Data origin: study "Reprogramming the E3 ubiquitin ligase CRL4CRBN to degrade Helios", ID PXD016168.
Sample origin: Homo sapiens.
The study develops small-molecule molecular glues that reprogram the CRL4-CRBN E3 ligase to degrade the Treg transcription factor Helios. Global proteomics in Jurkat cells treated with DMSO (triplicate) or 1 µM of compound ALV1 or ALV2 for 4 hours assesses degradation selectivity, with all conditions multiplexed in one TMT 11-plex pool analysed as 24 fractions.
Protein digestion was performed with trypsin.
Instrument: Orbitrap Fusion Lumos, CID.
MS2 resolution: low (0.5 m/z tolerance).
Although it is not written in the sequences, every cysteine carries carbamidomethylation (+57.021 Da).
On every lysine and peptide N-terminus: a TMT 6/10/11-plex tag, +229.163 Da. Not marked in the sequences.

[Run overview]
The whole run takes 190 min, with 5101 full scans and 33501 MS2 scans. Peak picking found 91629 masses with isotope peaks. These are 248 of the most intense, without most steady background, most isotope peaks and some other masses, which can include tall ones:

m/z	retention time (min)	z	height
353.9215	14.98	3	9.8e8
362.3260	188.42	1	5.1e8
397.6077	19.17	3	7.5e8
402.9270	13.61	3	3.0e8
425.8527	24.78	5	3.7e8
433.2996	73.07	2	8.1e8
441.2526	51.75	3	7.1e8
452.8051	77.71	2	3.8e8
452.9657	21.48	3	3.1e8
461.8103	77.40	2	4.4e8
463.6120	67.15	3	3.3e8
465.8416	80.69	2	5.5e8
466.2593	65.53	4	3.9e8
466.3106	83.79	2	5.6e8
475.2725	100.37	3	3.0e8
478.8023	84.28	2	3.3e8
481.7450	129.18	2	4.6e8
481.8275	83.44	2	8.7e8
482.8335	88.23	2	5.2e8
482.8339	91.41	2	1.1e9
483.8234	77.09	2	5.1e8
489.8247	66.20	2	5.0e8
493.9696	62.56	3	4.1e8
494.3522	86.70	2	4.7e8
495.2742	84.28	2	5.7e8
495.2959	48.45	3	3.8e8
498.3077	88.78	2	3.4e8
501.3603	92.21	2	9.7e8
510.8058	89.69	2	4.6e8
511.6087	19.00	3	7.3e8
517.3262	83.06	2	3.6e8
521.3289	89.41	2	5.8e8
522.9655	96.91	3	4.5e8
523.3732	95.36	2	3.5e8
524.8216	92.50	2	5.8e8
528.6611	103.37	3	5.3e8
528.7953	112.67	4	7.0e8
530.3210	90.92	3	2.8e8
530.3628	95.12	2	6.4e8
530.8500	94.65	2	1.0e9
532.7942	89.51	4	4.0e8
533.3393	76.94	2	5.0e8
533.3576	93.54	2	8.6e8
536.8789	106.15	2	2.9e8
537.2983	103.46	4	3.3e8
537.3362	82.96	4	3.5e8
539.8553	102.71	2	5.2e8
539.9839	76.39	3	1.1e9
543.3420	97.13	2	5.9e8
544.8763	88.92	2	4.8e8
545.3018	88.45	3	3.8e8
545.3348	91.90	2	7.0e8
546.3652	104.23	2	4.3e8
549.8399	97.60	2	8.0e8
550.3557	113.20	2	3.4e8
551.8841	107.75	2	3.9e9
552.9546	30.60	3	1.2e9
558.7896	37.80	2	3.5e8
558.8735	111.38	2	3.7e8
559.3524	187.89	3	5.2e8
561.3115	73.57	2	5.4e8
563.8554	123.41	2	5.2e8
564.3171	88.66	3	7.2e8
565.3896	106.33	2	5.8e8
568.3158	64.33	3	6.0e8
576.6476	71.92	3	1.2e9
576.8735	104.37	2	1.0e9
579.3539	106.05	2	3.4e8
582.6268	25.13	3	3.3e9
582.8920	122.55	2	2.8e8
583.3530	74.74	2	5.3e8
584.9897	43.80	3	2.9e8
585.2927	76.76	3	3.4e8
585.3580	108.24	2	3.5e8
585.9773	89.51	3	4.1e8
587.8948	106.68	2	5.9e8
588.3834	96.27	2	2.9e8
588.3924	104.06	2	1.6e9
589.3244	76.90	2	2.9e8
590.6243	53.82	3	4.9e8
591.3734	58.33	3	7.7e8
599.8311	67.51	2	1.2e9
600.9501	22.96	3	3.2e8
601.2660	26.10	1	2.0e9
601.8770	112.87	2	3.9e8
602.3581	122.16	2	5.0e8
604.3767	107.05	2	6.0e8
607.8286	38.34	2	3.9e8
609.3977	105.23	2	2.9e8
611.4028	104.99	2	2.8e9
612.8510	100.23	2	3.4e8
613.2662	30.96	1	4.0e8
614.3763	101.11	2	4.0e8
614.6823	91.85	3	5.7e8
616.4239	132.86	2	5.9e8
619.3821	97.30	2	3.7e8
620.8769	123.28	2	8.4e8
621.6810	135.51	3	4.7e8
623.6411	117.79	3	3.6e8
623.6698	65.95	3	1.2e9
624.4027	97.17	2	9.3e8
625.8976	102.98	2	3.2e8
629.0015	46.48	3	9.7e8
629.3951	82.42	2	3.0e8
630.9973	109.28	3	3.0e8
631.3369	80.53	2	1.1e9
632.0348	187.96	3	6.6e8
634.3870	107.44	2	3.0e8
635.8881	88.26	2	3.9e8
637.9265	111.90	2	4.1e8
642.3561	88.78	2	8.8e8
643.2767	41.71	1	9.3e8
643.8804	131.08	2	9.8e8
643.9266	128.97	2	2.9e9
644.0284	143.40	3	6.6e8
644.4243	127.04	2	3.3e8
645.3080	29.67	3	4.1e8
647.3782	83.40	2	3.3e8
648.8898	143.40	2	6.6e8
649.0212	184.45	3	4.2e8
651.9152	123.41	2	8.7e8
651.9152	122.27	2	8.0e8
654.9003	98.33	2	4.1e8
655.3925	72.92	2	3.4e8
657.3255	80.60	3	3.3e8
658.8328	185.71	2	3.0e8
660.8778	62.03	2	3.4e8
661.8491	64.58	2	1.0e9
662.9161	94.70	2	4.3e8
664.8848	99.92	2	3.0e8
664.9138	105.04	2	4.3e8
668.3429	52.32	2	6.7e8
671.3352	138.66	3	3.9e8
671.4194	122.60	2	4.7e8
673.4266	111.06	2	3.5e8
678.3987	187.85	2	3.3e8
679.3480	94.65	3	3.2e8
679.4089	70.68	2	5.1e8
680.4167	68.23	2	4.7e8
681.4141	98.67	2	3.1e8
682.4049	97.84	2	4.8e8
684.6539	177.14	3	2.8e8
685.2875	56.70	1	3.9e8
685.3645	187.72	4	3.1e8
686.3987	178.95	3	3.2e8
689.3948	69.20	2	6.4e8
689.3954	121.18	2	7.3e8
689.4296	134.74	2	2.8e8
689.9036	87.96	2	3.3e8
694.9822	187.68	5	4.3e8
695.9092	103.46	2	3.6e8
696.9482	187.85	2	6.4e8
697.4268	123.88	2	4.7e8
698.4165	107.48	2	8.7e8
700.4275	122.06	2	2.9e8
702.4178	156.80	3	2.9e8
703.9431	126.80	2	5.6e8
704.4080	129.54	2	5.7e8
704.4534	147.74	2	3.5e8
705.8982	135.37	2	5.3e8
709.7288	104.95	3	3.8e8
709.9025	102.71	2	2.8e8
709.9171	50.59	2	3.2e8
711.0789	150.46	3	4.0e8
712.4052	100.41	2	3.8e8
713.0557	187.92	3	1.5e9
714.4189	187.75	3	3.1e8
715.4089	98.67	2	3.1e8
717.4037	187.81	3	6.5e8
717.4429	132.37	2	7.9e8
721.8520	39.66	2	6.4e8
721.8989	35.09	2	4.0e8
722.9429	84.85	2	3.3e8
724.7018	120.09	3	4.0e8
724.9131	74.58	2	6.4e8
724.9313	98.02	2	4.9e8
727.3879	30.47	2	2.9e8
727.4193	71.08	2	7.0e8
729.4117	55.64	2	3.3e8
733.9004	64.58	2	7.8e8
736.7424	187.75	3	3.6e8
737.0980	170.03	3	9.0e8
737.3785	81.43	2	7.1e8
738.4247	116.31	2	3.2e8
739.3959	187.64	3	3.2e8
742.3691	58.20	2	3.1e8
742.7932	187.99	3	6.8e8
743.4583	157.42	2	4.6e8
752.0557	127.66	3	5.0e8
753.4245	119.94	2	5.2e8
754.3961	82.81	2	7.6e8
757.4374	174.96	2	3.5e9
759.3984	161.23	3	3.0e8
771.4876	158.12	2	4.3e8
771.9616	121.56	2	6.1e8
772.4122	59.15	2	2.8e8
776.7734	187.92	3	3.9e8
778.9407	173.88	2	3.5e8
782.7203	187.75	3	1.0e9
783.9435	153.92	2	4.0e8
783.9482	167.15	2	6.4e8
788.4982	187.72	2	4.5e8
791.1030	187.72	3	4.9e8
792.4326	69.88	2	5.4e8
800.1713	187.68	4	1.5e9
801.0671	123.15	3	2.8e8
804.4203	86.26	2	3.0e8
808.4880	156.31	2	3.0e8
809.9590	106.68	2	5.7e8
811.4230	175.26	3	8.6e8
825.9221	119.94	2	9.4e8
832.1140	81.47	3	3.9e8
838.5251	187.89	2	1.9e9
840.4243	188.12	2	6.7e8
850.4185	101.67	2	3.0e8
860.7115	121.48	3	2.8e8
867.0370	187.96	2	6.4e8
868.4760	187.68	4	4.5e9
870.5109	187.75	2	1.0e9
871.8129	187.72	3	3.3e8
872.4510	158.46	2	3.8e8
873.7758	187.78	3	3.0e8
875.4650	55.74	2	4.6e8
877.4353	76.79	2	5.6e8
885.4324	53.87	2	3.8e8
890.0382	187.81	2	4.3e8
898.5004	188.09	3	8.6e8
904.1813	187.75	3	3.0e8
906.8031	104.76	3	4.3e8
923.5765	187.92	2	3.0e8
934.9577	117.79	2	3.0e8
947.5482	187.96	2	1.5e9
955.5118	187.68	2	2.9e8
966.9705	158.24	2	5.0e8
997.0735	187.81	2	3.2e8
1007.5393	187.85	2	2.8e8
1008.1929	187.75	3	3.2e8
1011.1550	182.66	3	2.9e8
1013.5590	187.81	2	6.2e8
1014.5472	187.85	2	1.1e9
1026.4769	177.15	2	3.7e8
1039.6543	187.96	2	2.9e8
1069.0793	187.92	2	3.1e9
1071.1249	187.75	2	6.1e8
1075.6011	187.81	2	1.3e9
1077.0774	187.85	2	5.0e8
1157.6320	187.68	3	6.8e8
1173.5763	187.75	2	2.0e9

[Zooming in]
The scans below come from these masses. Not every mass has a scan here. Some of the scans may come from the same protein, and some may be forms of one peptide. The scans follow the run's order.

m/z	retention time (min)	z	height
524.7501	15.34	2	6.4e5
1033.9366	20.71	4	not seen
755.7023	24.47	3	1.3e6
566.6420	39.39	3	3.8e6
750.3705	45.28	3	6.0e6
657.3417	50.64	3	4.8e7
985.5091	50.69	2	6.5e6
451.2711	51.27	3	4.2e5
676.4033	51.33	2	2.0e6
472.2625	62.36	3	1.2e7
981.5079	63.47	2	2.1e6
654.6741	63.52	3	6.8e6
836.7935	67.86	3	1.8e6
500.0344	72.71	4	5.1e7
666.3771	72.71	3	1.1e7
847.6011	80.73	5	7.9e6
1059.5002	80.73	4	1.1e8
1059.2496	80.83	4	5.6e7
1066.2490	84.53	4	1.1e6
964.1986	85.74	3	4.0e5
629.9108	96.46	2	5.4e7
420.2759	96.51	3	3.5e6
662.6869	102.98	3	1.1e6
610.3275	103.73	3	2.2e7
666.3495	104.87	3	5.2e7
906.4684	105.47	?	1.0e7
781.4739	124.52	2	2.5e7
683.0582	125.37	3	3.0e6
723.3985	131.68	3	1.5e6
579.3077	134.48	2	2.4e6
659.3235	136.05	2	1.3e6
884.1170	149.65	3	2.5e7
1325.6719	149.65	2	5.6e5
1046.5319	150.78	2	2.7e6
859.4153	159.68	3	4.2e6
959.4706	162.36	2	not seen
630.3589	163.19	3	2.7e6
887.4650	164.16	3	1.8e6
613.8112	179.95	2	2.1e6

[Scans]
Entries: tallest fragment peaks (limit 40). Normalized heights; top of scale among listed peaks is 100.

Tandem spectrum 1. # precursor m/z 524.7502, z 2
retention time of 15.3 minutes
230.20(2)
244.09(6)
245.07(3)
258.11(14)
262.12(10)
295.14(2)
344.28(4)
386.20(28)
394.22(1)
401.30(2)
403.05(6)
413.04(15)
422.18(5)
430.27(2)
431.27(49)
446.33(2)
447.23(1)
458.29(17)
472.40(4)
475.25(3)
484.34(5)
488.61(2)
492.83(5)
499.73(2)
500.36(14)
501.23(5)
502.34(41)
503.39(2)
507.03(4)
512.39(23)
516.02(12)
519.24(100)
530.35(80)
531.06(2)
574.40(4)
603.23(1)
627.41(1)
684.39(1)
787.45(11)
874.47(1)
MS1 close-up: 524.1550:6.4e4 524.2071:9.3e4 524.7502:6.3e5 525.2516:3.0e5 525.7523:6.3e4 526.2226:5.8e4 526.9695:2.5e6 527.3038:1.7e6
Peak labels:
262.12 y2 +QD
422.18 y3 +C
519.24 y4 +P
344.28 b1 +N
431.27 b2 +S
530.35 b3 +V
627.41 b4 +P
787.45 b5 +C
244.09 y2-H2O
512.39 b3-H2O
502.34 a3
516.02 precursor-H2O++
Call: NSVPCQD 99%
From: Aldehyde dehydrogenase family 16 member A1 (ALDH16A1, Q8IZ83)

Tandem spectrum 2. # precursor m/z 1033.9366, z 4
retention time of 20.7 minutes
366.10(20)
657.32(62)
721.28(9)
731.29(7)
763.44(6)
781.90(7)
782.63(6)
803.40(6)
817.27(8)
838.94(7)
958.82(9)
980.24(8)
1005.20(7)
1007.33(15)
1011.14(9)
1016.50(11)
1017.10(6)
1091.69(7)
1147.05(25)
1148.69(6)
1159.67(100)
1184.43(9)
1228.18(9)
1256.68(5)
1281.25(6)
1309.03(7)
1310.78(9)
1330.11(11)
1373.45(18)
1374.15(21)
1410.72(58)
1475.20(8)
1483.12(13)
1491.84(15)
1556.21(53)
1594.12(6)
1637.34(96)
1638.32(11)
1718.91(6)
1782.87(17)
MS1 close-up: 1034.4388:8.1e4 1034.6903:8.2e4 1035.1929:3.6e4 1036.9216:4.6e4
Peak labels: none made
Call: not identified

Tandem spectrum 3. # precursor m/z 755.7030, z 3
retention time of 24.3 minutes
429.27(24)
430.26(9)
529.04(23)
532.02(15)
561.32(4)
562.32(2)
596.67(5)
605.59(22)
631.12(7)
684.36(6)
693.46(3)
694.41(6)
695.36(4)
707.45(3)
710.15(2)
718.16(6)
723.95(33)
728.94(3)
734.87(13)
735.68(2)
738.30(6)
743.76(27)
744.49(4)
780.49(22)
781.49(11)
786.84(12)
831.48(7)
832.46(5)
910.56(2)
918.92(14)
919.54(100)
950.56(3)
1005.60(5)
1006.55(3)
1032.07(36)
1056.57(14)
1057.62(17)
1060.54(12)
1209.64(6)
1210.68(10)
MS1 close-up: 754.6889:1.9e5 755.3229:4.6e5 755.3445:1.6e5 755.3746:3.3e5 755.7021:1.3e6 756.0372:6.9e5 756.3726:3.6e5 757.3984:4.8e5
Peak labels:
429.27 y4
694.41 y7 +PPA
831.48 y8 +H
1056.57 y10 +PQ
529.04 y10++
631.12 y12++ +GM(+15.99)
743.76 y14++ +PQ
693.46 b4
780.49 b5 +S
1005.60 b7 +PQ
532.02 b8++ +G
1209.64 b9 +M(+15.99)
605.59 b9++
918.92 b15++
786.84 y15++ or b12++
430.26 y4 iso1
781.49 b5 iso1
1006.55 b7 iso1
Call: YAQTSPQGM(+15.99)PQHPPAPQGQ 90%
From: Far upstream element-binding protein 1 (FUBP1, Q96AE4)

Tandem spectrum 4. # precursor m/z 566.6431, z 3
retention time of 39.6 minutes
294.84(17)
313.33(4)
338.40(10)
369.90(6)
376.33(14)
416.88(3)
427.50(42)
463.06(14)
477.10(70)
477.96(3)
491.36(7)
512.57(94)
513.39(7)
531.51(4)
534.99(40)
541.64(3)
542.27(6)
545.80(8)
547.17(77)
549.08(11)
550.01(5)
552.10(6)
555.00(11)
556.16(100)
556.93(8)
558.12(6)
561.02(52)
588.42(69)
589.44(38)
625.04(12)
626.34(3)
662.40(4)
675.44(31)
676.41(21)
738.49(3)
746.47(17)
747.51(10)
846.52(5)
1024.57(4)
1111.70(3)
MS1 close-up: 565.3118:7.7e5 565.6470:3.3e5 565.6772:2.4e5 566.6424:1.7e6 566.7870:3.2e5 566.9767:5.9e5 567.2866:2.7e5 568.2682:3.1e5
Peak labels:
376.33 y1 +K
491.36 y2 +D
588.42 y3 +P
294.84 y3++
675.44 y4 +S
338.40 y4++
746.47 y5 +A
313.33 b3++ +EEH
738.49 b4 +L
369.90 b4++
427.50 b5++ +D
477.10 b6++ +V
512.57 b7++ +A
556.16 b8++ +S
561.02 precursor-H2O+++
747.51 y5 iso1
Call: EEHLDVASPDK 99%
From: Lethal(3)malignant brain tumor-like protein 2 (L3MBTL2, Q969R5)

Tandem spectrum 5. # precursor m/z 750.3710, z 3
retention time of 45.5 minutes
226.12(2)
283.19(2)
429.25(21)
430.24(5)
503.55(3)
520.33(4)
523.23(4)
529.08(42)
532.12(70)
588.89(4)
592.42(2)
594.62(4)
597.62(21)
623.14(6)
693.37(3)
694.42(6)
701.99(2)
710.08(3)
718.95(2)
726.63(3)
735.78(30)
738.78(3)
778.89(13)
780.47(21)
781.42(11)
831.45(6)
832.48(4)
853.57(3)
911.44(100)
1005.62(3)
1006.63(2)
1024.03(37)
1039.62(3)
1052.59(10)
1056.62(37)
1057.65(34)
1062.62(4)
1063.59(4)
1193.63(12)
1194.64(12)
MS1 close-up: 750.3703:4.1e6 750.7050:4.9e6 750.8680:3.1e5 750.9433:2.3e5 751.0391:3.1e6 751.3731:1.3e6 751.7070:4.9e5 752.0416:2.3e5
Against scan 3, this peptide measures about 16.00 Da lighter. Shared peaks include scan 3's b5, b7, b8++, y4, y7, y8, y10 and y10++. Shifted by that mass, divided by the ion's charge: scan 3's b9 to 1193.63, b9++ to 597.62, y12++ to 623.14, y14++ to 735.78.
Peak labels:
429.25 y4
694.42 y7 +PPA
831.45 y8 +H
1056.62 y10 +PQ
529.08 y10++
594.62 y11++ +M
623.14 y12++ +G
735.78 y14++ +PQ
592.42 b3 +YAQ
693.37 b4 +T
780.47 b5 +S
1005.62 b7 +PQ
1062.62 b8 +G
532.12 b8++
1193.63 b9 +M
597.62 b9++
710.08 b11++ +PQ
911.44 b15++
1039.62 y10-NH3
430.24 y4 iso1
781.42 b5 iso1
832.48 y8 iso1
Call: YAQTSPQGMPQHPPAPQGQ 99%
From: Far upstream element-binding protein 1 (FUBP1, Q96AE4)

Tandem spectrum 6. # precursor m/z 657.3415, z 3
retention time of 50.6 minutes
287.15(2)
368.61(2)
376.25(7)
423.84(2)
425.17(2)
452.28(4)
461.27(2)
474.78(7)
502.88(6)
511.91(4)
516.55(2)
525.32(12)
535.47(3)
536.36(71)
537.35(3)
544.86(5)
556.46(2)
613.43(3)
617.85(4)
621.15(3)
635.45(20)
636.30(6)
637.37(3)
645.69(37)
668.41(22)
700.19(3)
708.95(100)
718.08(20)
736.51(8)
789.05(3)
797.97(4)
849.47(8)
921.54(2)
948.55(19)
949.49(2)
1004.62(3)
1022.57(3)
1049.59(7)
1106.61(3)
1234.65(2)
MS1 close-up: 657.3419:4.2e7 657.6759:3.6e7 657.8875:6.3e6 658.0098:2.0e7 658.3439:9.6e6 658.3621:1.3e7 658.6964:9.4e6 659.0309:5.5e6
Peak labels:
376.25 y1 +K
536.36 y2 +C
635.45 y3 +V
736.51 y4 +T
921.54 y6 +GQ
1022.57 y7 +T
511.91 y7++
849.47 b6
948.55 b7 +V
474.78 b7++
1049.59 b8 +T
525.32 b8++
1106.61 b9 +G
1234.65 b10 +Q
668.41 b11++ +T
718.08 b12++ +V
1004.62 y7-H2O
502.88 y7-H2O++
544.86 b9-H2O++
708.95 b12-H2O++
789.05 b13-H2O++
537.35 y2 iso1
636.30 y3 iso1
949.49 b7 iso1
Call: ESTGNMVTGQTVCK 99%
From: Condensin complex subunit 1 (NCAPD2, Q15021)

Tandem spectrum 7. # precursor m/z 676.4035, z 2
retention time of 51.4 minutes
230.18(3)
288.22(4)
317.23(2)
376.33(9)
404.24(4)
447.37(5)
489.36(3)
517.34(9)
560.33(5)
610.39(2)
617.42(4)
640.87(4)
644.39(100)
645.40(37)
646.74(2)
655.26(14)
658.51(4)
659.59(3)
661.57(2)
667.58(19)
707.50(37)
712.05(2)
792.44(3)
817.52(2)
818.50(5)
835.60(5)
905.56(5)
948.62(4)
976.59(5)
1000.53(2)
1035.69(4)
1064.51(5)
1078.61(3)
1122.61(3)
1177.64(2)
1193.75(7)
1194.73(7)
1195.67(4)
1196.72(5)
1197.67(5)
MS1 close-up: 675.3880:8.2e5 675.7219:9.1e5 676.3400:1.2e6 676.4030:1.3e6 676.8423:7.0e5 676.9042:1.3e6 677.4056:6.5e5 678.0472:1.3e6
Peak labels:
447.37 y2 +AK
610.39 y3 +Y
707.50 y4 +P
835.60 y5 +Q
1035.69 y7 +SL
317.23 b1 +S
404.24 b2 +S
517.34 b3 +L
905.56 b6 +QPY
976.59 b7 +A
817.52 y5-H2O
818.50 y5-NH3
489.36 a3
617.42 a4
376.33 y1 or a2
667.58 precursor-H2O++
Call: SSLQPYAK 99%
From: FIGNL1-interacting regulator of recombination and mitosis (FIRRM, Q9NSG2)

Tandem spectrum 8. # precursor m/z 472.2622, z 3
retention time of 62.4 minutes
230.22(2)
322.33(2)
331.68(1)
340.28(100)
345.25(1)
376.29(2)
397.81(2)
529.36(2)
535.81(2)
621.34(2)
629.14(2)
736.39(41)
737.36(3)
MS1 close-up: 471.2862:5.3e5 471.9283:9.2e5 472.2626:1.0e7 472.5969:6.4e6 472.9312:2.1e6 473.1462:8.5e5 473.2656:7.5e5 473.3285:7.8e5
Peak labels:
376.29 y1 +K
340.28 y3++ +FR
397.81 y4++ +D
535.81 y6++ +FE
345.25 b1 +D
621.34 b3 +FE
736.39 b4 +D
737.36 b4 iso1
Call: DFEDFRK 95%
From: Rac GTPase-activating protein 1 (RACGAP1, Q9H0H5)

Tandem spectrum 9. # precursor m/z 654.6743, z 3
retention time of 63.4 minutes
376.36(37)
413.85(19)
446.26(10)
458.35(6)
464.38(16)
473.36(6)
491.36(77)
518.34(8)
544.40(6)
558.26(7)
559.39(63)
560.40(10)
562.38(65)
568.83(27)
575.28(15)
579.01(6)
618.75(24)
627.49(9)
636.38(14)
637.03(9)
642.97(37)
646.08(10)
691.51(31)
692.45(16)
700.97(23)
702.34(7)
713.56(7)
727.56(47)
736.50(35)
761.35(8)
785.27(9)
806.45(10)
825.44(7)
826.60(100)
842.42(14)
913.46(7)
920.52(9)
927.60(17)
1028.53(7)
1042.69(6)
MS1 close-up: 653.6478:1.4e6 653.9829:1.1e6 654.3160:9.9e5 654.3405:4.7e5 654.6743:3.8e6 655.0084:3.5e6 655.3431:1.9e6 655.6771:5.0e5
Peak labels:
376.36 y1 +K
491.36 y2 +D
562.38 y3 +A
691.51 y4 +E
806.45 y5 +D
920.52 y6 +N
518.34 y7++ +D
568.83 y8++ +T
618.75 y9++ +V
702.34 y11++ +PA
458.35 b2 +DL
559.39 b3 +T
826.60 b6 +PAV
413.85 b6++
927.60 b7 +T
464.38 b7++
1042.69 b8 +D
579.01 b9++ +N
636.38 b10++ +D
700.97 b11++ +E
736.50 b12++ +A
473.36 y2-H2O
544.40 y3-H2O
627.49 b10-H2O++
727.56 b5 or b12-H2O++
560.40 b3 iso1
692.45 y4 iso1
Call: DLTPAVTDNDEADK 99%
From: Selenocysteine-specific elongation factor (EEFSEC, P57772)

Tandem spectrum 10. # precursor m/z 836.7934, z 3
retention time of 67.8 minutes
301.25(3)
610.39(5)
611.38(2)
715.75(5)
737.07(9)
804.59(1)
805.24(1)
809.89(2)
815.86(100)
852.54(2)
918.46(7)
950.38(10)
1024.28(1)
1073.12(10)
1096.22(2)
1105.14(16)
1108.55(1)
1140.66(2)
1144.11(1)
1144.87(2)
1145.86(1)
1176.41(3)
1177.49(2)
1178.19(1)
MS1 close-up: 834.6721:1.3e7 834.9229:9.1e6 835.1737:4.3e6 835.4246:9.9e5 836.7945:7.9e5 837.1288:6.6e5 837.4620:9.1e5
Peak labels:
950.38 y18++
737.07 y21+++ +PPD
301.25 b1 +A
610.39 b4 +PPD
611.38 b4 iso1
Call: APPDGM(+15.99)SGPRPVVLSGPSGAGK 60% or another sequence or form 40%
From: Isoform 2 of Guanylate kinase (GUK1, Q16774-2) (or a close relative), if the peptide is right

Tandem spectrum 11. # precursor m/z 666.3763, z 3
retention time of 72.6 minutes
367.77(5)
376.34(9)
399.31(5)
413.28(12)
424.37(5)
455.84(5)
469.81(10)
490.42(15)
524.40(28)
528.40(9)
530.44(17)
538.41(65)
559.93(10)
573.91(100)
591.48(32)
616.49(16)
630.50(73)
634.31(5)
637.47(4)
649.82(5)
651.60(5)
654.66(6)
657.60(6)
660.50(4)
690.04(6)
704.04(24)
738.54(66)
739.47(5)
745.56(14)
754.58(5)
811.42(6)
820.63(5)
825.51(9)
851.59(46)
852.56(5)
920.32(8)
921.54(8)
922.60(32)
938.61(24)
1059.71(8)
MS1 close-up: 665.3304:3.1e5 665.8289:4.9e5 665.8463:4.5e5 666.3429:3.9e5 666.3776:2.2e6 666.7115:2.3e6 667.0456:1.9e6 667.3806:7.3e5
Peak labels:
376.34 y1 +K
490.42 y2 +N
591.48 y3 +T
738.54 y4 +F
851.59 y5 +I
922.60 y6 +A
1059.71 y7 +H
530.44 y7++
820.63 y12++
528.40 b3 +QAV
825.51 b5 +HC
413.28 b5++
938.61 b6 +I
538.41 b7++ +H
573.91 b8++ +A
630.50 b9++ +I
704.04 b10++ +F
754.58 b11++ +T
921.54 b6-NH3
745.56 b11-H2O++
637.47 a4
469.81 b6++ or b10+++
660.50 precursor-H2O+++
739.47 y4 iso1
852.56 y5 iso1
Call: QAVHCIHAIFTNK 99%
From: Sister chromatid cohesion protein PDS5 homolog A (PDS5A, Q29RF7)

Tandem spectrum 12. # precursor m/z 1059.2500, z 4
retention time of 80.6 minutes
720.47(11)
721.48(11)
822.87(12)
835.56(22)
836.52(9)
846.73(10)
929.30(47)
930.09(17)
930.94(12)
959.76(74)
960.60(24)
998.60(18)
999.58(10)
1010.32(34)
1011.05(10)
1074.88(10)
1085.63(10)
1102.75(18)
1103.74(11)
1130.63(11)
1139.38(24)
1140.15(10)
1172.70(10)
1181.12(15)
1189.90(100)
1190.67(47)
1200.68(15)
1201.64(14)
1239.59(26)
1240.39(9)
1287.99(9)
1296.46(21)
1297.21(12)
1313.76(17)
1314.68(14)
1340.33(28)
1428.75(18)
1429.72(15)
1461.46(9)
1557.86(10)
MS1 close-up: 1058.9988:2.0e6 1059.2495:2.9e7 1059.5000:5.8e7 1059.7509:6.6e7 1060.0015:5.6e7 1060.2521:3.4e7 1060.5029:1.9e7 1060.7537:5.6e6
Peak labels:
720.47 y4
1102.75 y8
846.73 y13++
959.76 y15++ +PE
1010.32 y16++ +T
1074.88 y17++ +E
1139.38 y18++ +E
1189.90 y19++ +T
1296.46 y21++ +NV
1461.46 y24++ +DQS
998.60 b6
1085.63 b7 +S
1200.68 b8 +D
1313.76 b9 +L
1428.75 b10 +D
929.30 b14++
1557.86 b25-H2O++
835.56 y5 or b5
999.58 b6 iso1
1103.74 y8 iso1
1201.64 b8 iso1
1314.68 b9 iso1
Call: QISYNYSDLDQSNVTEETPEGEEHHPVADTENK 99%
From: SERPINE1 mRNA-binding protein 1 (SERBP1, Q8NC51)

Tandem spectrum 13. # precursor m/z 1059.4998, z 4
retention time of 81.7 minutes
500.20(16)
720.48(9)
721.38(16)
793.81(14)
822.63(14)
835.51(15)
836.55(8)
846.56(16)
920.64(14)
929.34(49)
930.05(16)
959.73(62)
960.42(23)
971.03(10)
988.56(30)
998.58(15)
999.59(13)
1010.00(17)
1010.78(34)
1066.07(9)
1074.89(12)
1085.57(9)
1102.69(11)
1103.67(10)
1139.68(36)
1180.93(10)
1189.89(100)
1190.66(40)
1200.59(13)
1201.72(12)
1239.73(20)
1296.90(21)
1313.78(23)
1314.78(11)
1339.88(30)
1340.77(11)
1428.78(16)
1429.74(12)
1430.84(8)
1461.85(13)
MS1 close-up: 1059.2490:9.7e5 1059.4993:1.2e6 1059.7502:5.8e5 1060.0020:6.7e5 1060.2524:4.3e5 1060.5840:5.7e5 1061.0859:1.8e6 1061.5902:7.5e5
Peak labels:
720.48 y4
1102.69 y8
1239.73 y9 +H
846.56 y13++
959.73 y15++ +PE
1010.00 y16++ +T
1074.89 y17++ +E
1189.89 y19++ +TE
793.81 y19+++
1339.88 y22++ +SNV
721.38 b4
998.58 b6 +NY
1085.57 b7 +S
1200.59 b8 +D
1313.78 b9 +L
1428.78 b10 +D
822.63 b12++ +QS
988.56 y7-NH3
835.51 y5 or b5
1103.67 y8 iso1
1201.72 b8 iso1
1314.78 b9 iso1
Call: QISYNYSDLDQSNVTEETPEGEEHHPVADTENK at M+1 85% or another sequence or form 15%
From: SERPINE1 mRNA-binding protein 1 (SERBP1, Q8NC51)

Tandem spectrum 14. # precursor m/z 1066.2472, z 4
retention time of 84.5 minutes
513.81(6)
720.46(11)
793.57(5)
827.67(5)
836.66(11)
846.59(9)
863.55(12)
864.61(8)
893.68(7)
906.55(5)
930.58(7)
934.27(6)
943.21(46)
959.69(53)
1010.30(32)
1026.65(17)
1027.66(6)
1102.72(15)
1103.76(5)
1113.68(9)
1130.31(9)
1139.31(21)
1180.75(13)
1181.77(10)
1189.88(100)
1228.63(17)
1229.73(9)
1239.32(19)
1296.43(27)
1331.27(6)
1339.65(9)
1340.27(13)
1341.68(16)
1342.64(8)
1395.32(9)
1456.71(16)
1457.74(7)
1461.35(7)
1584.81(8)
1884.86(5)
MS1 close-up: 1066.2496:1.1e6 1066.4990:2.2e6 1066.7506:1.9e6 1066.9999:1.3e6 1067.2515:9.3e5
Against scan 12, the neutral mass is about 27.99 Da heavier. Shared peaks include that scan's y4, y8, y13++, y15++, y16++, y18++, y19++ and y24++. Shifted by that mass, divided by the ion's charge: scan 12's b6 to 1026.65, b8 to 1228.63, b9 to 1341.68, b10 to 1456.71, b14++ to 943.21.
Peak labels:
720.46 y4
906.55 y6 +AD
1102.72 y8 +PV
846.59 y13++
959.69 y15++ +PE
1010.30 y16++ +T
1139.31 y18++ +EE
1189.88 y19++ +T
1239.32 y20++ +V
1339.65 y22++ +SN
1461.35 y24++ +DQ
863.55 b5
1026.65 b6 +Y
513.81 b6++
1228.63 b8 +SD
1341.68 b9 +L
1456.71 b10 +D
1584.81 b11 +Q
836.66 b12++ +S
1884.86 b14 +NV
943.21 b14++
1130.31 y18-H2O++
1180.75 y19-H2O++
1113.68 b7 or b17-H2O++
1296.43 y21++ or b32+++
864.61 b5 iso1
1027.66 b6 iso1
1103.76 y8 iso1
1229.73 b8 iso1
1342.64 b9 iso1
1457.74 b10 iso1
Call: QIS(+27.99)YNYSDLDQSNVTEETPEGEEHHPVADTENK 80% or another sequence or form 20%
From: SERPINE1 mRNA-binding protein 1 (SERBP1, Q8NC51), if the peptide is right

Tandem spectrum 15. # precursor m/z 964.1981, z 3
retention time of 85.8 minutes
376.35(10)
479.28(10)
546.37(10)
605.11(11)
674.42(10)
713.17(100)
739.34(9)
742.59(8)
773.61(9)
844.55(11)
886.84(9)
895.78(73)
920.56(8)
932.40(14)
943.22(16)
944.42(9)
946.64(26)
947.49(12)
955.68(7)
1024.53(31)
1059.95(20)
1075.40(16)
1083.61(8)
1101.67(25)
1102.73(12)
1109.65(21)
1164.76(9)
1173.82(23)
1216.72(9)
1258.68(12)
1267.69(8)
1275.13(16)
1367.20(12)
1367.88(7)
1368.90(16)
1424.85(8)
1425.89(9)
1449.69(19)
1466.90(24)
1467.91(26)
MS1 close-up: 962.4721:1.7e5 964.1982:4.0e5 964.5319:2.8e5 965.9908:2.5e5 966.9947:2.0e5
Peak labels:
376.35 y1 +K
546.37 y3 +GL
674.42 y4 +Q
773.61 y5 +V
844.55 y6 +A
1101.67 y8 +EQ
1216.72 y9 +D
1466.90 y11 +HL
1075.40 y17++
1275.13 y21++
742.59 b5
1109.65 b8 +NRP
605.11 b9++ +V
1424.85 b11 +TD
713.17 b11++
895.78 b14++ +HLD
1059.95 b17++ +EQA
955.68 y7-NH3
1083.61 y8-H2O
1102.73 y8 iso1
1425.89 b11 iso1
1467.91 y11 iso1
Call: LAAQENRPVTDHLDEQAVQGLK 99%
From: Tubulin-specific chaperone D (TBCD, Q9BTW9)

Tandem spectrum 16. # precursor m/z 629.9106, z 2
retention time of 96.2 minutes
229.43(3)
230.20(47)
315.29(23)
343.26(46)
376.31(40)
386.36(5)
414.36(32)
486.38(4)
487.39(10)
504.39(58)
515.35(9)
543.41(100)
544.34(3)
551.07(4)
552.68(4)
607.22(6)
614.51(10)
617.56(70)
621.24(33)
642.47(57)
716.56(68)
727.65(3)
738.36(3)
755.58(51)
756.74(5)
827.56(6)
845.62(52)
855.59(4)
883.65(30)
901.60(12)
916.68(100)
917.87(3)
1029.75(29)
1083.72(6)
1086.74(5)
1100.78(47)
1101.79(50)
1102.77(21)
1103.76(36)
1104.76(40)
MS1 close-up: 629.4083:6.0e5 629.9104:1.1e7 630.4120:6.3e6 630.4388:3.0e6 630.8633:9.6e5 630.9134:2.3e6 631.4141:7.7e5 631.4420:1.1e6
Peak labels:
376.31 y1 +K
504.39 y2 +Q
617.56 y3 +I
716.56 y4 +V
845.62 y5 +E
916.68 y6 +A
343.26 b1 +L
414.36 b2 +A
543.41 b3 +E
642.47 b4 +V
755.58 b5 +I
883.65 b6 +Q
486.38 y2-H2O
487.39 y2-NH3
827.56 y5-H2O
315.29 a1
386.36 a2
515.35 a3
614.51 a4
727.65 a5
855.59 a6
621.24 precursor-H2O++
544.34 b3 iso1
756.74 b5 iso1
917.87 y6 iso1
Call: LAEVIQK 99%
From: Aldehyde dehydrogenase family 16 member A1 (ALDH16A1, Q8IZ83)

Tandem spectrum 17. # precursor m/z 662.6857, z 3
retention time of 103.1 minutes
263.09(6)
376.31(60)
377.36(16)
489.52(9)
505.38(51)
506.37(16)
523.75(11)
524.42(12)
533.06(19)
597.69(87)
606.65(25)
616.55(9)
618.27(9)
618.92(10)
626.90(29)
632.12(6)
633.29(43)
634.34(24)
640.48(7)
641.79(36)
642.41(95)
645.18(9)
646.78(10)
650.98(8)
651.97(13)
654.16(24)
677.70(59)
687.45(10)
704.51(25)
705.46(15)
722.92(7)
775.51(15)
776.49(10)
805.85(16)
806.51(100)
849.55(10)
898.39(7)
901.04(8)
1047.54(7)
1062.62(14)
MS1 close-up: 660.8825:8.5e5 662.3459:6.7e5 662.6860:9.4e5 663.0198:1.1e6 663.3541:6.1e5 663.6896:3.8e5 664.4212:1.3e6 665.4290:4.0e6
Peak labels:
376.31 y1 +K
505.38 y2 +E
633.29 y3 +Q
704.51 y4 +A
775.51 y5 +A
489.52 b7++
533.06 b8++ +S
606.65 b9++ +F
641.79 b10++ +A
677.70 b11++ +A
805.85 b13++ +QE
687.45 y4-NH3
377.36 y1 iso1
506.37 y2 iso1
776.49 y5 iso1
Call: STTS(+27.99)TIESFAAQEK 10% or S(+27.99)TTSTIESFAAQEK 10% or ST(+27.99)TSTIESFAAQEK 5% or STT(+27.99)STIESFAAQEK 5% or another sequence or form 70%
From: Luc7-like protein 3 (LUC7L3, O95232), if the peptide is right

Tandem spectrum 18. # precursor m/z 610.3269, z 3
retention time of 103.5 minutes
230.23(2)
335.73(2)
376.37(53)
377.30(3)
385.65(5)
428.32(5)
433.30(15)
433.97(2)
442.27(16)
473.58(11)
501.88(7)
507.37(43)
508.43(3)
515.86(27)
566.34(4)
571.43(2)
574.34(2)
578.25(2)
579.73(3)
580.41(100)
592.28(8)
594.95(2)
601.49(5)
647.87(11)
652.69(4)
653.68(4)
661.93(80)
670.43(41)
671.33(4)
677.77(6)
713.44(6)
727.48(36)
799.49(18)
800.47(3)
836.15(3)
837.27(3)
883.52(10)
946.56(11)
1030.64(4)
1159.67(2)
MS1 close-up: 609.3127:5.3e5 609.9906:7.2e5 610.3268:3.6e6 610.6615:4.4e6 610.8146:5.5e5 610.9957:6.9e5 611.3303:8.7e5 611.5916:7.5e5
Peak labels:
376.37 y1 +K
507.37 y2 +M
670.43 y3 +Y
335.73 y3++
799.49 y4 +E
946.56 y5 +F
473.58 y5++
883.52 b6
442.27 b6++
1030.64 b7 +F
515.86 b7++
1159.67 b8 +E
580.41 b8++
661.93 b9++ +Y
727.48 b10++ +M
433.30 b6-H2O++
571.43 b8-H2O++
377.30 y1 iso1
508.43 y2 iso1
671.33 y3 iso1
800.47 y4 iso1
Call: HSTQSLFEYMK 99%
From: Tubulin-specific chaperone D (TBCD, Q9BTW9)

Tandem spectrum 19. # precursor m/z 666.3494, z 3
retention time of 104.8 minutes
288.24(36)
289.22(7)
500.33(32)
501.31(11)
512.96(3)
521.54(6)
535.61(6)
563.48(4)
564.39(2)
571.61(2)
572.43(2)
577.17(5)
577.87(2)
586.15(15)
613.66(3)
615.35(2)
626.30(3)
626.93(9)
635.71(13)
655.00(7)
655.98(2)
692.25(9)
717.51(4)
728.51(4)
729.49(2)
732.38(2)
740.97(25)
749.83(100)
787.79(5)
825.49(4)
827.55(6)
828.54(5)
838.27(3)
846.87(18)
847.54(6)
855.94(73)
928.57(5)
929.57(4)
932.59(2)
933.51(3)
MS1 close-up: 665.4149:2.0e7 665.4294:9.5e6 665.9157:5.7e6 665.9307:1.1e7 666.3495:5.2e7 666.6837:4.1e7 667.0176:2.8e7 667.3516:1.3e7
Peak labels:
288.24 y2 +LR
500.33 y4 +PD
615.35 y5 +D
728.51 y6 +L
827.55 y7 +V
928.57 y8 +T
932.59 b6
535.61 b7++ +H
586.15 b8++ +T
635.71 b9++ +V
692.25 b10++ +L
749.83 b11++ +D
846.87 b13-H2O++ or b13-NH3++
501.31 y4 iso1
729.49 y6 iso1
Call: DLLSCNHTVLDPDLR 99%
From: Protein SDA1 homolog (SDAD1, Q9NVU7)

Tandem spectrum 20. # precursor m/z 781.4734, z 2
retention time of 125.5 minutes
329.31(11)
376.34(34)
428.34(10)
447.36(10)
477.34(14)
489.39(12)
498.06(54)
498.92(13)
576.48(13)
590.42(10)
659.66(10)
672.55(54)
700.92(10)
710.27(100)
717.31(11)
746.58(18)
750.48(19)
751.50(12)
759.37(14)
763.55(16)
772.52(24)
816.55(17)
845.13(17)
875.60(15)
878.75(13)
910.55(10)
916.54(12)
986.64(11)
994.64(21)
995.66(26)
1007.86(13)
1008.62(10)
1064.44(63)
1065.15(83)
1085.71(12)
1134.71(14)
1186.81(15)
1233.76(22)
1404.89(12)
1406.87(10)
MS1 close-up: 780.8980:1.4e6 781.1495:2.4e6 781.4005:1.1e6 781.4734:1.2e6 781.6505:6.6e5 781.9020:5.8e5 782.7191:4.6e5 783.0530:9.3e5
Peak labels:
376.34 y1 +K
477.34 y2 +T
576.48 y3 +V
746.58 y5 +GI
875.60 y6 +E
1134.71 y8 +CV
1233.76 y9 +V
329.31 b1 +V
428.34 b2 +V
816.55 b5 +CVE
986.64 b7 +GI
1085.71 b8 +V
1186.81 b9 +T
672.55 y4-NH3
772.52 precursor-H2O++
Call: VVCVEGIVTK 99%
From: DNA replication licensing factor MCM3 (MCM3, P25205)

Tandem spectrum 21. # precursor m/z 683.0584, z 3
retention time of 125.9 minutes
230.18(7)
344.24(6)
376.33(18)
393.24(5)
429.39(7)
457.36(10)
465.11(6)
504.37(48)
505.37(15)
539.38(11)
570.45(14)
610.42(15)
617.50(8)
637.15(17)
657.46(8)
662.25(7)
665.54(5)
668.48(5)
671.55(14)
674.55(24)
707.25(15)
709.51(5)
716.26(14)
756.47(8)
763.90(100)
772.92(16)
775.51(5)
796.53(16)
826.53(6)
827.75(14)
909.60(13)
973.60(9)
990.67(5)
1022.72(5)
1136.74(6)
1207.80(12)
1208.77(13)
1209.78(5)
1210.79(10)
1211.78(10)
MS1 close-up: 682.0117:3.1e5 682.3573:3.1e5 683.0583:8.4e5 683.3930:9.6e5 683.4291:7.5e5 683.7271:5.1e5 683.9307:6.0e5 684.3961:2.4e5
Peak labels:
376.33 y1 +K
504.37 y2 +Q
617.50 y3 +I
775.51 y5 +GT
344.24 b4++
429.39 b6++ +GL
465.11 b7++ +A
637.15 b10++ +SQE
665.54 b11++ +G
716.26 b12++ +T
707.25 b12-H2O++
763.90 b13-H2O++
827.75 b14-H2O++
505.37 y2 iso1
Call: VFPNGLASQEGTIQK 90%
From: Pro-interleukin-16 (IL16, Q14005)

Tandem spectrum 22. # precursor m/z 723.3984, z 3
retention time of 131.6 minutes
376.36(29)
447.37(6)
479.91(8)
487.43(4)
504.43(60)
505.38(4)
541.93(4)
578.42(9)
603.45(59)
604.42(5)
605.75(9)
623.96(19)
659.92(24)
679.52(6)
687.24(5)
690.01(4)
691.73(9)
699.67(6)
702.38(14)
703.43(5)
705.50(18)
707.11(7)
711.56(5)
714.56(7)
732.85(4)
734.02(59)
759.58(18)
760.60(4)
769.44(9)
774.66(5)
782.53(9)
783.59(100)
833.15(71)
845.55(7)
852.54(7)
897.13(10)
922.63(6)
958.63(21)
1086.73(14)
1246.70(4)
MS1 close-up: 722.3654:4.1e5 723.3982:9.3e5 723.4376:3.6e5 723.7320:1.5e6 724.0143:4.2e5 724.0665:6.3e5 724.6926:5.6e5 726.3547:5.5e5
Peak labels:
376.36 y1 +K
504.43 y2 +Q
603.45 y3 +V
702.38 y4 +V
759.58 y5 +G
922.63 y6 +Y
541.93 y7++ +C
605.75 y8++ +Q
845.55 b6
958.63 b7 +I
479.91 b7++
1086.73 b8 +Q
1246.70 b9 +C
623.96 b9++
705.50 b10++ +Y
734.02 b11++ +G
783.59 b12++ +V
833.15 b13++ +V
897.13 b14++ +Q
487.43 y2-NH3
505.38 y2 iso1
604.42 y3 iso1
703.43 y4 iso1
760.60 y5 iso1
Call: TQLSDAIQCYGVVQK 99%
From: t-SNARE domain-containing protein 1 (TSNARE1, Q96NA8)

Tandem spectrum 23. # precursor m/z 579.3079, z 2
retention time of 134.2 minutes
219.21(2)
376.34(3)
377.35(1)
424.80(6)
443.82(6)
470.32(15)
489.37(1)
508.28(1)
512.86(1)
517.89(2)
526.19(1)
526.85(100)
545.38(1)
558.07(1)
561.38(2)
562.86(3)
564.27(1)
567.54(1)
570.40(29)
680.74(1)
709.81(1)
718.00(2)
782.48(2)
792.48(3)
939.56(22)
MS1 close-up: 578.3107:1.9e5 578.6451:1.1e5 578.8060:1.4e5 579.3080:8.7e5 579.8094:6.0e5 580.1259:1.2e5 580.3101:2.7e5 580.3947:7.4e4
Peak labels:
219.21 y2 +LS
792.48 b5
939.56 b6 +F
570.40 precursor-H2O++
Call: TLTSCFLS 99%
From: DNA replication licensing factor MCM3 (MCM3, P25205)

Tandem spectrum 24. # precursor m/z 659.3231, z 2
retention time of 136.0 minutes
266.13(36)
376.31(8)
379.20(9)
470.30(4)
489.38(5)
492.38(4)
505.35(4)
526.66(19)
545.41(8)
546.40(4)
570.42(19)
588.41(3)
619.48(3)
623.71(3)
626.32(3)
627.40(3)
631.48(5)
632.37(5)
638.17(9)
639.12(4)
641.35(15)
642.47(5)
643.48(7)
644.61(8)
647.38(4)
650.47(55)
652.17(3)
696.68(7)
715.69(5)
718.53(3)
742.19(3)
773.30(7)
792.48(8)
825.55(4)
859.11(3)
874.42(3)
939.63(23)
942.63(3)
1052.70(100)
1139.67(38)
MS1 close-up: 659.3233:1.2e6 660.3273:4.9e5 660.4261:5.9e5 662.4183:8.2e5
Compared with scan 23, the neutral mass is about 160.03 Da heavier. Shared peaks include that scan's b5 and b6. Moved by the same mass: that scan's y2 to 379.20 (y3 here).
Peak labels:
266.13 y2 +SC
379.20 y3 +L
773.30 y6 +SCF
874.42 y7 +T
545.41 b3 +TLT
792.48 b5 +SC
939.63 b6 +F
1052.70 b7 +L
1139.67 b8 +S
650.47 precursor-H2O++
Call: TLTSCFLSC 99%
From: DNA replication licensing factor MCM3 (MCM3, P25205)

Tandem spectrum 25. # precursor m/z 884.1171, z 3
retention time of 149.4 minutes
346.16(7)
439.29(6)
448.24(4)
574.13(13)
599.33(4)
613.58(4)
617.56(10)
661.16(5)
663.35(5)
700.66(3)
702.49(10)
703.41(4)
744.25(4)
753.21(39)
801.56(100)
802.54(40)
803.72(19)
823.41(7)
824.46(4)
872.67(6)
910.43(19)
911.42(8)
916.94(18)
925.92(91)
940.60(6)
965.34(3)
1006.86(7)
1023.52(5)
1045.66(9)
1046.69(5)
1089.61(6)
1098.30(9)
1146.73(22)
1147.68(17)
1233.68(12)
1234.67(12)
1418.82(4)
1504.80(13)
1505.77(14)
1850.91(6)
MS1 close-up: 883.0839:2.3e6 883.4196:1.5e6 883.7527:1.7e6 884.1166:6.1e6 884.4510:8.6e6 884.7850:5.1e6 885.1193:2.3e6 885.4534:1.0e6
Peak labels:
448.24 y4
663.35 y6 +SQ
823.41 y7 +C
910.43 y8 +S
1023.52 y9 +L
1233.68 y11 +PL
617.56 y11++
661.16 y12++ +S
1504.80 y14 +PS
753.21 y14++
925.92 y17++ +PFT
1089.61 y21++
702.49 b6
801.56 b7 +V
1045.66 b9 +PF
1146.73 b10 +T
574.13 b10++
700.66 b13-H2O++
703.41 b6 iso1
802.54 b7 iso1
824.46 y7 iso1
911.42 y8 iso1
1046.69 b9 iso1
1147.68 b10 iso1
1234.67 y11 iso1
1505.77 y14 iso1
Call: GVSASAVPFTPSSPLLSCSQEGSR 99%
From: ARF GTPase-activating protein GIT1 (GIT1, Q9Y2X7)

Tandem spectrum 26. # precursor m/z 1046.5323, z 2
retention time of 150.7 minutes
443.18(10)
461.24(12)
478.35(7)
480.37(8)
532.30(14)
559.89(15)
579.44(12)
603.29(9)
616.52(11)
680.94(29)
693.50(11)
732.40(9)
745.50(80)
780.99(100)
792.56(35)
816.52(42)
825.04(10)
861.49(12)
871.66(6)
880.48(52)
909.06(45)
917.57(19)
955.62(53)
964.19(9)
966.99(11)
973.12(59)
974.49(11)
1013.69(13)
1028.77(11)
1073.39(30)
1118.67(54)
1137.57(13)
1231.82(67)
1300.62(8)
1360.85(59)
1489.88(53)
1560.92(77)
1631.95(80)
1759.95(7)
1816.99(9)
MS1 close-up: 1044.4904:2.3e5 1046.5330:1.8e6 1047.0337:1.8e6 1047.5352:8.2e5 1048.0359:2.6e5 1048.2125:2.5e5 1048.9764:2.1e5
Peak labels:
461.24 y4
532.30 y5 +A
603.29 y6 +A
732.40 y7 +E
861.49 y8 +E
974.49 y9 +L
1137.57 y10 +Y
1300.62 y11 +Y
480.37 b2 +HL
579.44 b3 +V
693.50 b4 +N
792.56 b5 +V
955.62 b6 +Y
1118.67 b7 +Y
1231.82 b8 +L
616.52 b8++
1360.85 b9 +E
680.94 b9++
1489.88 b10 +E
745.50 b10++
1560.92 b11 +A
780.99 b11++
1631.95 b12 +A
816.52 b12++
1759.95 b13 +Q
880.48 b13++
1816.99 b14 +G
909.06 b14++
973.12 b15++ +Q
443.18 y4-H2O
871.66 b13-H2O++
964.19 b15-H2O++
Call: HLVNVYYLEEAAQGQE 99%
From: RE1-silencing transcription factor (REST, Q13127)

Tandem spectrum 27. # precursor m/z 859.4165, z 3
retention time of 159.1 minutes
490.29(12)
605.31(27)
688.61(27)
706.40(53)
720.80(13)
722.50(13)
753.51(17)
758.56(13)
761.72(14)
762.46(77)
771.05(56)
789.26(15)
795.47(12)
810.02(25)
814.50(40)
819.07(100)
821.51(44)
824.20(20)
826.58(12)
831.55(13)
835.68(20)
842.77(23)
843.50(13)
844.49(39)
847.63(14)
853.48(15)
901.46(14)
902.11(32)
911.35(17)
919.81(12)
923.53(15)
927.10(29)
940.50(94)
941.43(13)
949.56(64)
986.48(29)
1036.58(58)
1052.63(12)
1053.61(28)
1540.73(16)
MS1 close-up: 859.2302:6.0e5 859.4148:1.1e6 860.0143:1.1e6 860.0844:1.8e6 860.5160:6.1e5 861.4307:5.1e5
Peak labels:
490.29 y4
605.31 y5 +D
706.40 y6 +T
853.48 y7 +F
940.50 y8 +S
1053.61 y9 +L
1540.73 y13
771.05 y13++
814.50 y14++ +S
821.51 b7
949.56 b8 +Q
1036.58 b9 +S
762.46 b13++
819.07 b14++ +L
986.48 b17++ +SFT
923.53 y8-NH3
753.51 b13-H2O++
810.02 b14-H2O++
927.10 b16-H2O++
722.50 b6 or y12++
941.43 y8 iso1
Call: SSSGSSVQSPQDFLSFTDSDLR 90%
From: Protein AF-10 (MLLT10, P55197)

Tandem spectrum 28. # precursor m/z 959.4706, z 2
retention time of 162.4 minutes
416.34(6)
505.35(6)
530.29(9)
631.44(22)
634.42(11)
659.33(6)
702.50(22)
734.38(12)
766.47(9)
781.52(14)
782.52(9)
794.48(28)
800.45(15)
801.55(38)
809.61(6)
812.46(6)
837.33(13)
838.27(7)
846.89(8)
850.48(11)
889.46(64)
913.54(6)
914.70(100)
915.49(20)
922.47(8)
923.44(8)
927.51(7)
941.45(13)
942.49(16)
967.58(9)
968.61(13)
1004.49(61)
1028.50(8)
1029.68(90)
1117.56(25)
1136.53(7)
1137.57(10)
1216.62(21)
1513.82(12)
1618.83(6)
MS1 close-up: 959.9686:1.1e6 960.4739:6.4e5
Peak labels:
889.46 y7
1004.49 y8 +D
1117.56 y9 +L
1216.62 y10 +V
631.44 b5
702.50 b6 +A
801.55 b7 +V
914.70 b8 +L
1029.68 b9 +D
1513.82 b13
Call: TAAASAVLDPEEEWEA 90%
From: Condensin complex subunit 1 (NCAPD2, Q15021)

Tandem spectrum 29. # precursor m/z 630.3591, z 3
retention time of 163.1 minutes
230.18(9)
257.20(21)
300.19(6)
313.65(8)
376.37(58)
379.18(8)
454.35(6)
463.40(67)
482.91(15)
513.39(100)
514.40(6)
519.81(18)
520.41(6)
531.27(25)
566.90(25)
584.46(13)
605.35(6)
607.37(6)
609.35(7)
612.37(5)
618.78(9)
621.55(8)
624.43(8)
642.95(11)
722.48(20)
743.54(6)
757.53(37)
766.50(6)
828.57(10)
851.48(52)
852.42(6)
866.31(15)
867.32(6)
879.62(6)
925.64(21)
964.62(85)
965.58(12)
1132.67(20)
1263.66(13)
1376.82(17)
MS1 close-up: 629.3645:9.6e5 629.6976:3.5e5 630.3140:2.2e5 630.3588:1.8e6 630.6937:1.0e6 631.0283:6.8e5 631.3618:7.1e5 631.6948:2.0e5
Peak labels:
376.37 y1 +K
513.39 y2 +H
257.20 y2++
313.65 y3++ +L
757.53 y4 +M
379.18 y4++
828.57 y5 +A
925.64 y6 +P
463.40 y6++
519.81 y7++ +L
584.46 y8++ +E
607.37 b3 +YTL
722.48 b4 +D
851.48 b5 +E
964.62 b6 +L
482.91 b6++
531.27 b7++ +P
1132.67 b8 +A
566.90 b8++
1263.66 b9 +M
1376.82 b10 +L
454.35 y6-H2O++
624.43 precursor-H2O+++
514.40 y2 iso1
852.42 b5 iso1
965.58 b6 iso1
Call: YTLDELPAMLHK 99%
From: Lysine-specific demethylase 5C (KDM5C, P41229)

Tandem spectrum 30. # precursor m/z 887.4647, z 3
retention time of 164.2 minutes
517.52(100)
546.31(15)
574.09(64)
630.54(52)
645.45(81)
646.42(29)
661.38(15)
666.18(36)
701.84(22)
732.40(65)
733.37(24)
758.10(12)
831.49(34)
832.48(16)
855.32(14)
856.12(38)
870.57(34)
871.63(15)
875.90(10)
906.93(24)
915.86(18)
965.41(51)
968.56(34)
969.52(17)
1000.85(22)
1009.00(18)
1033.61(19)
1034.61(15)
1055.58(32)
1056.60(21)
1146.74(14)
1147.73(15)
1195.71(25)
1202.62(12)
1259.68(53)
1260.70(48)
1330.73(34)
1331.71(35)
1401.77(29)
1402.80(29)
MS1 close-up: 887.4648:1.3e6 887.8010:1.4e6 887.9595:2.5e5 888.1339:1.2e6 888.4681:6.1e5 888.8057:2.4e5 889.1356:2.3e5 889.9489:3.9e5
Peak labels:
661.38 y5
732.40 y6 +A
831.49 y7 +V
968.56 y8 +H
1055.58 y9 +S
1202.62 y10 +F
1259.68 y11 +G
630.54 y11++
1330.73 y12 +A
666.18 y12++
1401.77 y13 +A
758.10 y14++ +L
1009.00 y18++
546.31 b3 +STQ
645.45 b4 +V
870.57 b6 +PQ
1033.61 b7 +Y
517.52 b7++
1146.74 b8 +L
574.09 b8++
915.86 b15++
965.41 b16++ +V
1000.85 b17++ +A
701.84 y13++ or b11++
646.42 b4 iso1
733.37 y6 iso1
832.48 y7 iso1
871.63 b6 iso1
969.52 y8 iso1
1034.61 b7 iso1
1056.60 y9 iso1
1260.70 y11 iso1
1331.71 y12 iso1
1402.80 y13 iso1
Call: STQVPQYLLAAGFSHVACTQPR 99%
From: Probable ATP-dependent RNA helicase DHX34 (DHX34, Q14147)

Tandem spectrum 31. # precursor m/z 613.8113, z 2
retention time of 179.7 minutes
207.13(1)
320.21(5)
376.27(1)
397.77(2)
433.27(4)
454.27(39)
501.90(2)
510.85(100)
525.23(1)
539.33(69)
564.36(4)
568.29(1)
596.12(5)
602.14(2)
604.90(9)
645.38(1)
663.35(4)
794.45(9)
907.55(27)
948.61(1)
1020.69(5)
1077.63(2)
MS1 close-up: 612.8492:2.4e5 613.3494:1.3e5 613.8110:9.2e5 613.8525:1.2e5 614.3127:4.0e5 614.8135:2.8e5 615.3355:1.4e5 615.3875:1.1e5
Peak labels:
207.13 y2 +GM
320.21 y3 +L
433.27 y4 +L
794.45 b5
907.55 b6 +L
1020.69 b7 +L
1077.63 b8 +G
604.90 precursor-H2O++
Call: CSSVMLLGM 99%
From: Condensin complex subunit 1 (NCAPD2, Q15021)

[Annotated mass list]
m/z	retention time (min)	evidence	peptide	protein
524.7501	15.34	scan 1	NSVPCQD	ALDH16A1
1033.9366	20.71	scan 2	no label	-
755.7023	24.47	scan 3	YAQTSPQGM(+15.99)PQHPPAPQGQ	FUBP1
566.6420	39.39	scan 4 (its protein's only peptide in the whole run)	EEHLDVASPDK	L3MBTL2 (rests on one peptide)
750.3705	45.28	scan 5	YAQTSPQGMPQHPPAPQGQ	FUBP1
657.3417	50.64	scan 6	ESTGNMVTGQTVCK	NCAPD2
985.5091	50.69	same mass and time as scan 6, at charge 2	ESTGNMVTGQTVCK	NCAPD2
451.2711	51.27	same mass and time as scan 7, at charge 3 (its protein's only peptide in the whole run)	SSLQPYAK	FIRRM (rests on one peptide)
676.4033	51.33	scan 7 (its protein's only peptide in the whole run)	SSLQPYAK	FIRRM (rests on one peptide)
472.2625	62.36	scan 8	DFEDFRK	RACGAP1
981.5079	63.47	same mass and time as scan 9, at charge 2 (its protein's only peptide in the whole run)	DLTPAVTDNDEADK	EEFSEC (rests on one peptide)
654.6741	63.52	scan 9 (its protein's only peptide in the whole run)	DLTPAVTDNDEADK	EEFSEC (rests on one peptide)
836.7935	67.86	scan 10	APPDGM(+15.99)SGPRPVVLSGPSGAGK (uncertain)	GUK1 (or a close relative), if the peptide is right
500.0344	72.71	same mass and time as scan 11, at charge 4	QAVHCIHAIFTNK	PDS5A
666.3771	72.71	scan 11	QAVHCIHAIFTNK	PDS5A
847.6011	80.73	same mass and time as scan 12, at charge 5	QISYNYSDLDQSNVTEETPEGEEHHPVADTENK	SERBP1
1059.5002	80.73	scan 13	QISYNYSDLDQSNVTEETPEGEEHHPVADTENK at M+1	SERBP1
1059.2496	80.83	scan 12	QISYNYSDLDQSNVTEETPEGEEHHPVADTENK	SERBP1
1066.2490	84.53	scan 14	QIS(+27.99)YNYSDLDQSNVTEETPEGEEHHPVADTENK (uncertain)	SERBP1, if the peptide is right
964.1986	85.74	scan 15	LAAQENRPVTDHLDEQAVQGLK	TBCD
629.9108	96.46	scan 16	LAEVIQK	ALDH16A1
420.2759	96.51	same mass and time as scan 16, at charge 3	LAEVIQK	ALDH16A1
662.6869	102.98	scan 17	STTS(+27.99)TIESFAAQEK (only a guess)	LUC7L3, if the peptide is right
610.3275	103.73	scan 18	HSTQSLFEYMK	TBCD
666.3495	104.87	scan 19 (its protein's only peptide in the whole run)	DLLSCNHTVLDPDLR	SDAD1 (rests on one peptide)
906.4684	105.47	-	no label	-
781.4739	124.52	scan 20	VVCVEGIVTK	MCM3
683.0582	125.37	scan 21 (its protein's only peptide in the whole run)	VFPNGLASQEGTIQK	IL16 (rests on one peptide)
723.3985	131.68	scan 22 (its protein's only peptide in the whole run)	TQLSDAIQCYGVVQK	TSNARE1 (rests on one peptide)
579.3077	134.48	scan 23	TLTSCFLS	MCM3
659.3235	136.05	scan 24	TLTSCFLSC	MCM3
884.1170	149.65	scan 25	GVSASAVPFTPSSPLLSCSQEGSR	GIT1
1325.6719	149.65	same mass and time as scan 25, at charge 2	GVSASAVPFTPSSPLLSCSQEGSR	GIT1
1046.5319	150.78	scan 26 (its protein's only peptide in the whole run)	HLVNVYYLEEAAQGQE	REST (rests on one peptide)
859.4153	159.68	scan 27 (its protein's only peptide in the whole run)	SSSGSSVQSPQDFLSFTDSDLR	MLLT10 (rests on one peptide)
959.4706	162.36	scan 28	TAAASAVLDPEEEWEA	NCAPD2
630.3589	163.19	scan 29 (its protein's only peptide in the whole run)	YTLDELPAMLHK	KDM5C (rests on one peptide)
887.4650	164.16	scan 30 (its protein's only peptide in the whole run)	STQVPQYLLAAGFSHVACTQPR	DHX34 (rests on one peptide)
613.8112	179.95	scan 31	CSSVMLLGM	NCAPD2

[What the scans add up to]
- Scans 1 and 16: 2 peptides of Aldehyde dehydrogenase family 16 member A1 (ALDH16A1, Q8IZ83). These scans cover residues 55-61 and 108-114 of its 802 residues.
- Scans 6, 28 and 31: 3 peptides of Condensin complex subunit 1 (NCAPD2, Q15021). These scans cover residues 466-481, 584-597 and 772-780 of its 1401 residues.
- Scans 15 and 18: 2 peptides of Tubulin-specific chaperone D (TBCD, Q9BTW9). These scans cover residues 635-656 and 1000-1010 of its 1192 residues.
- Scans 20, 23 and 24: 3 peptides of DNA replication licensing factor MCM3 (MCM3, P25205). These scans cover residues 115-133 of its 808 residues.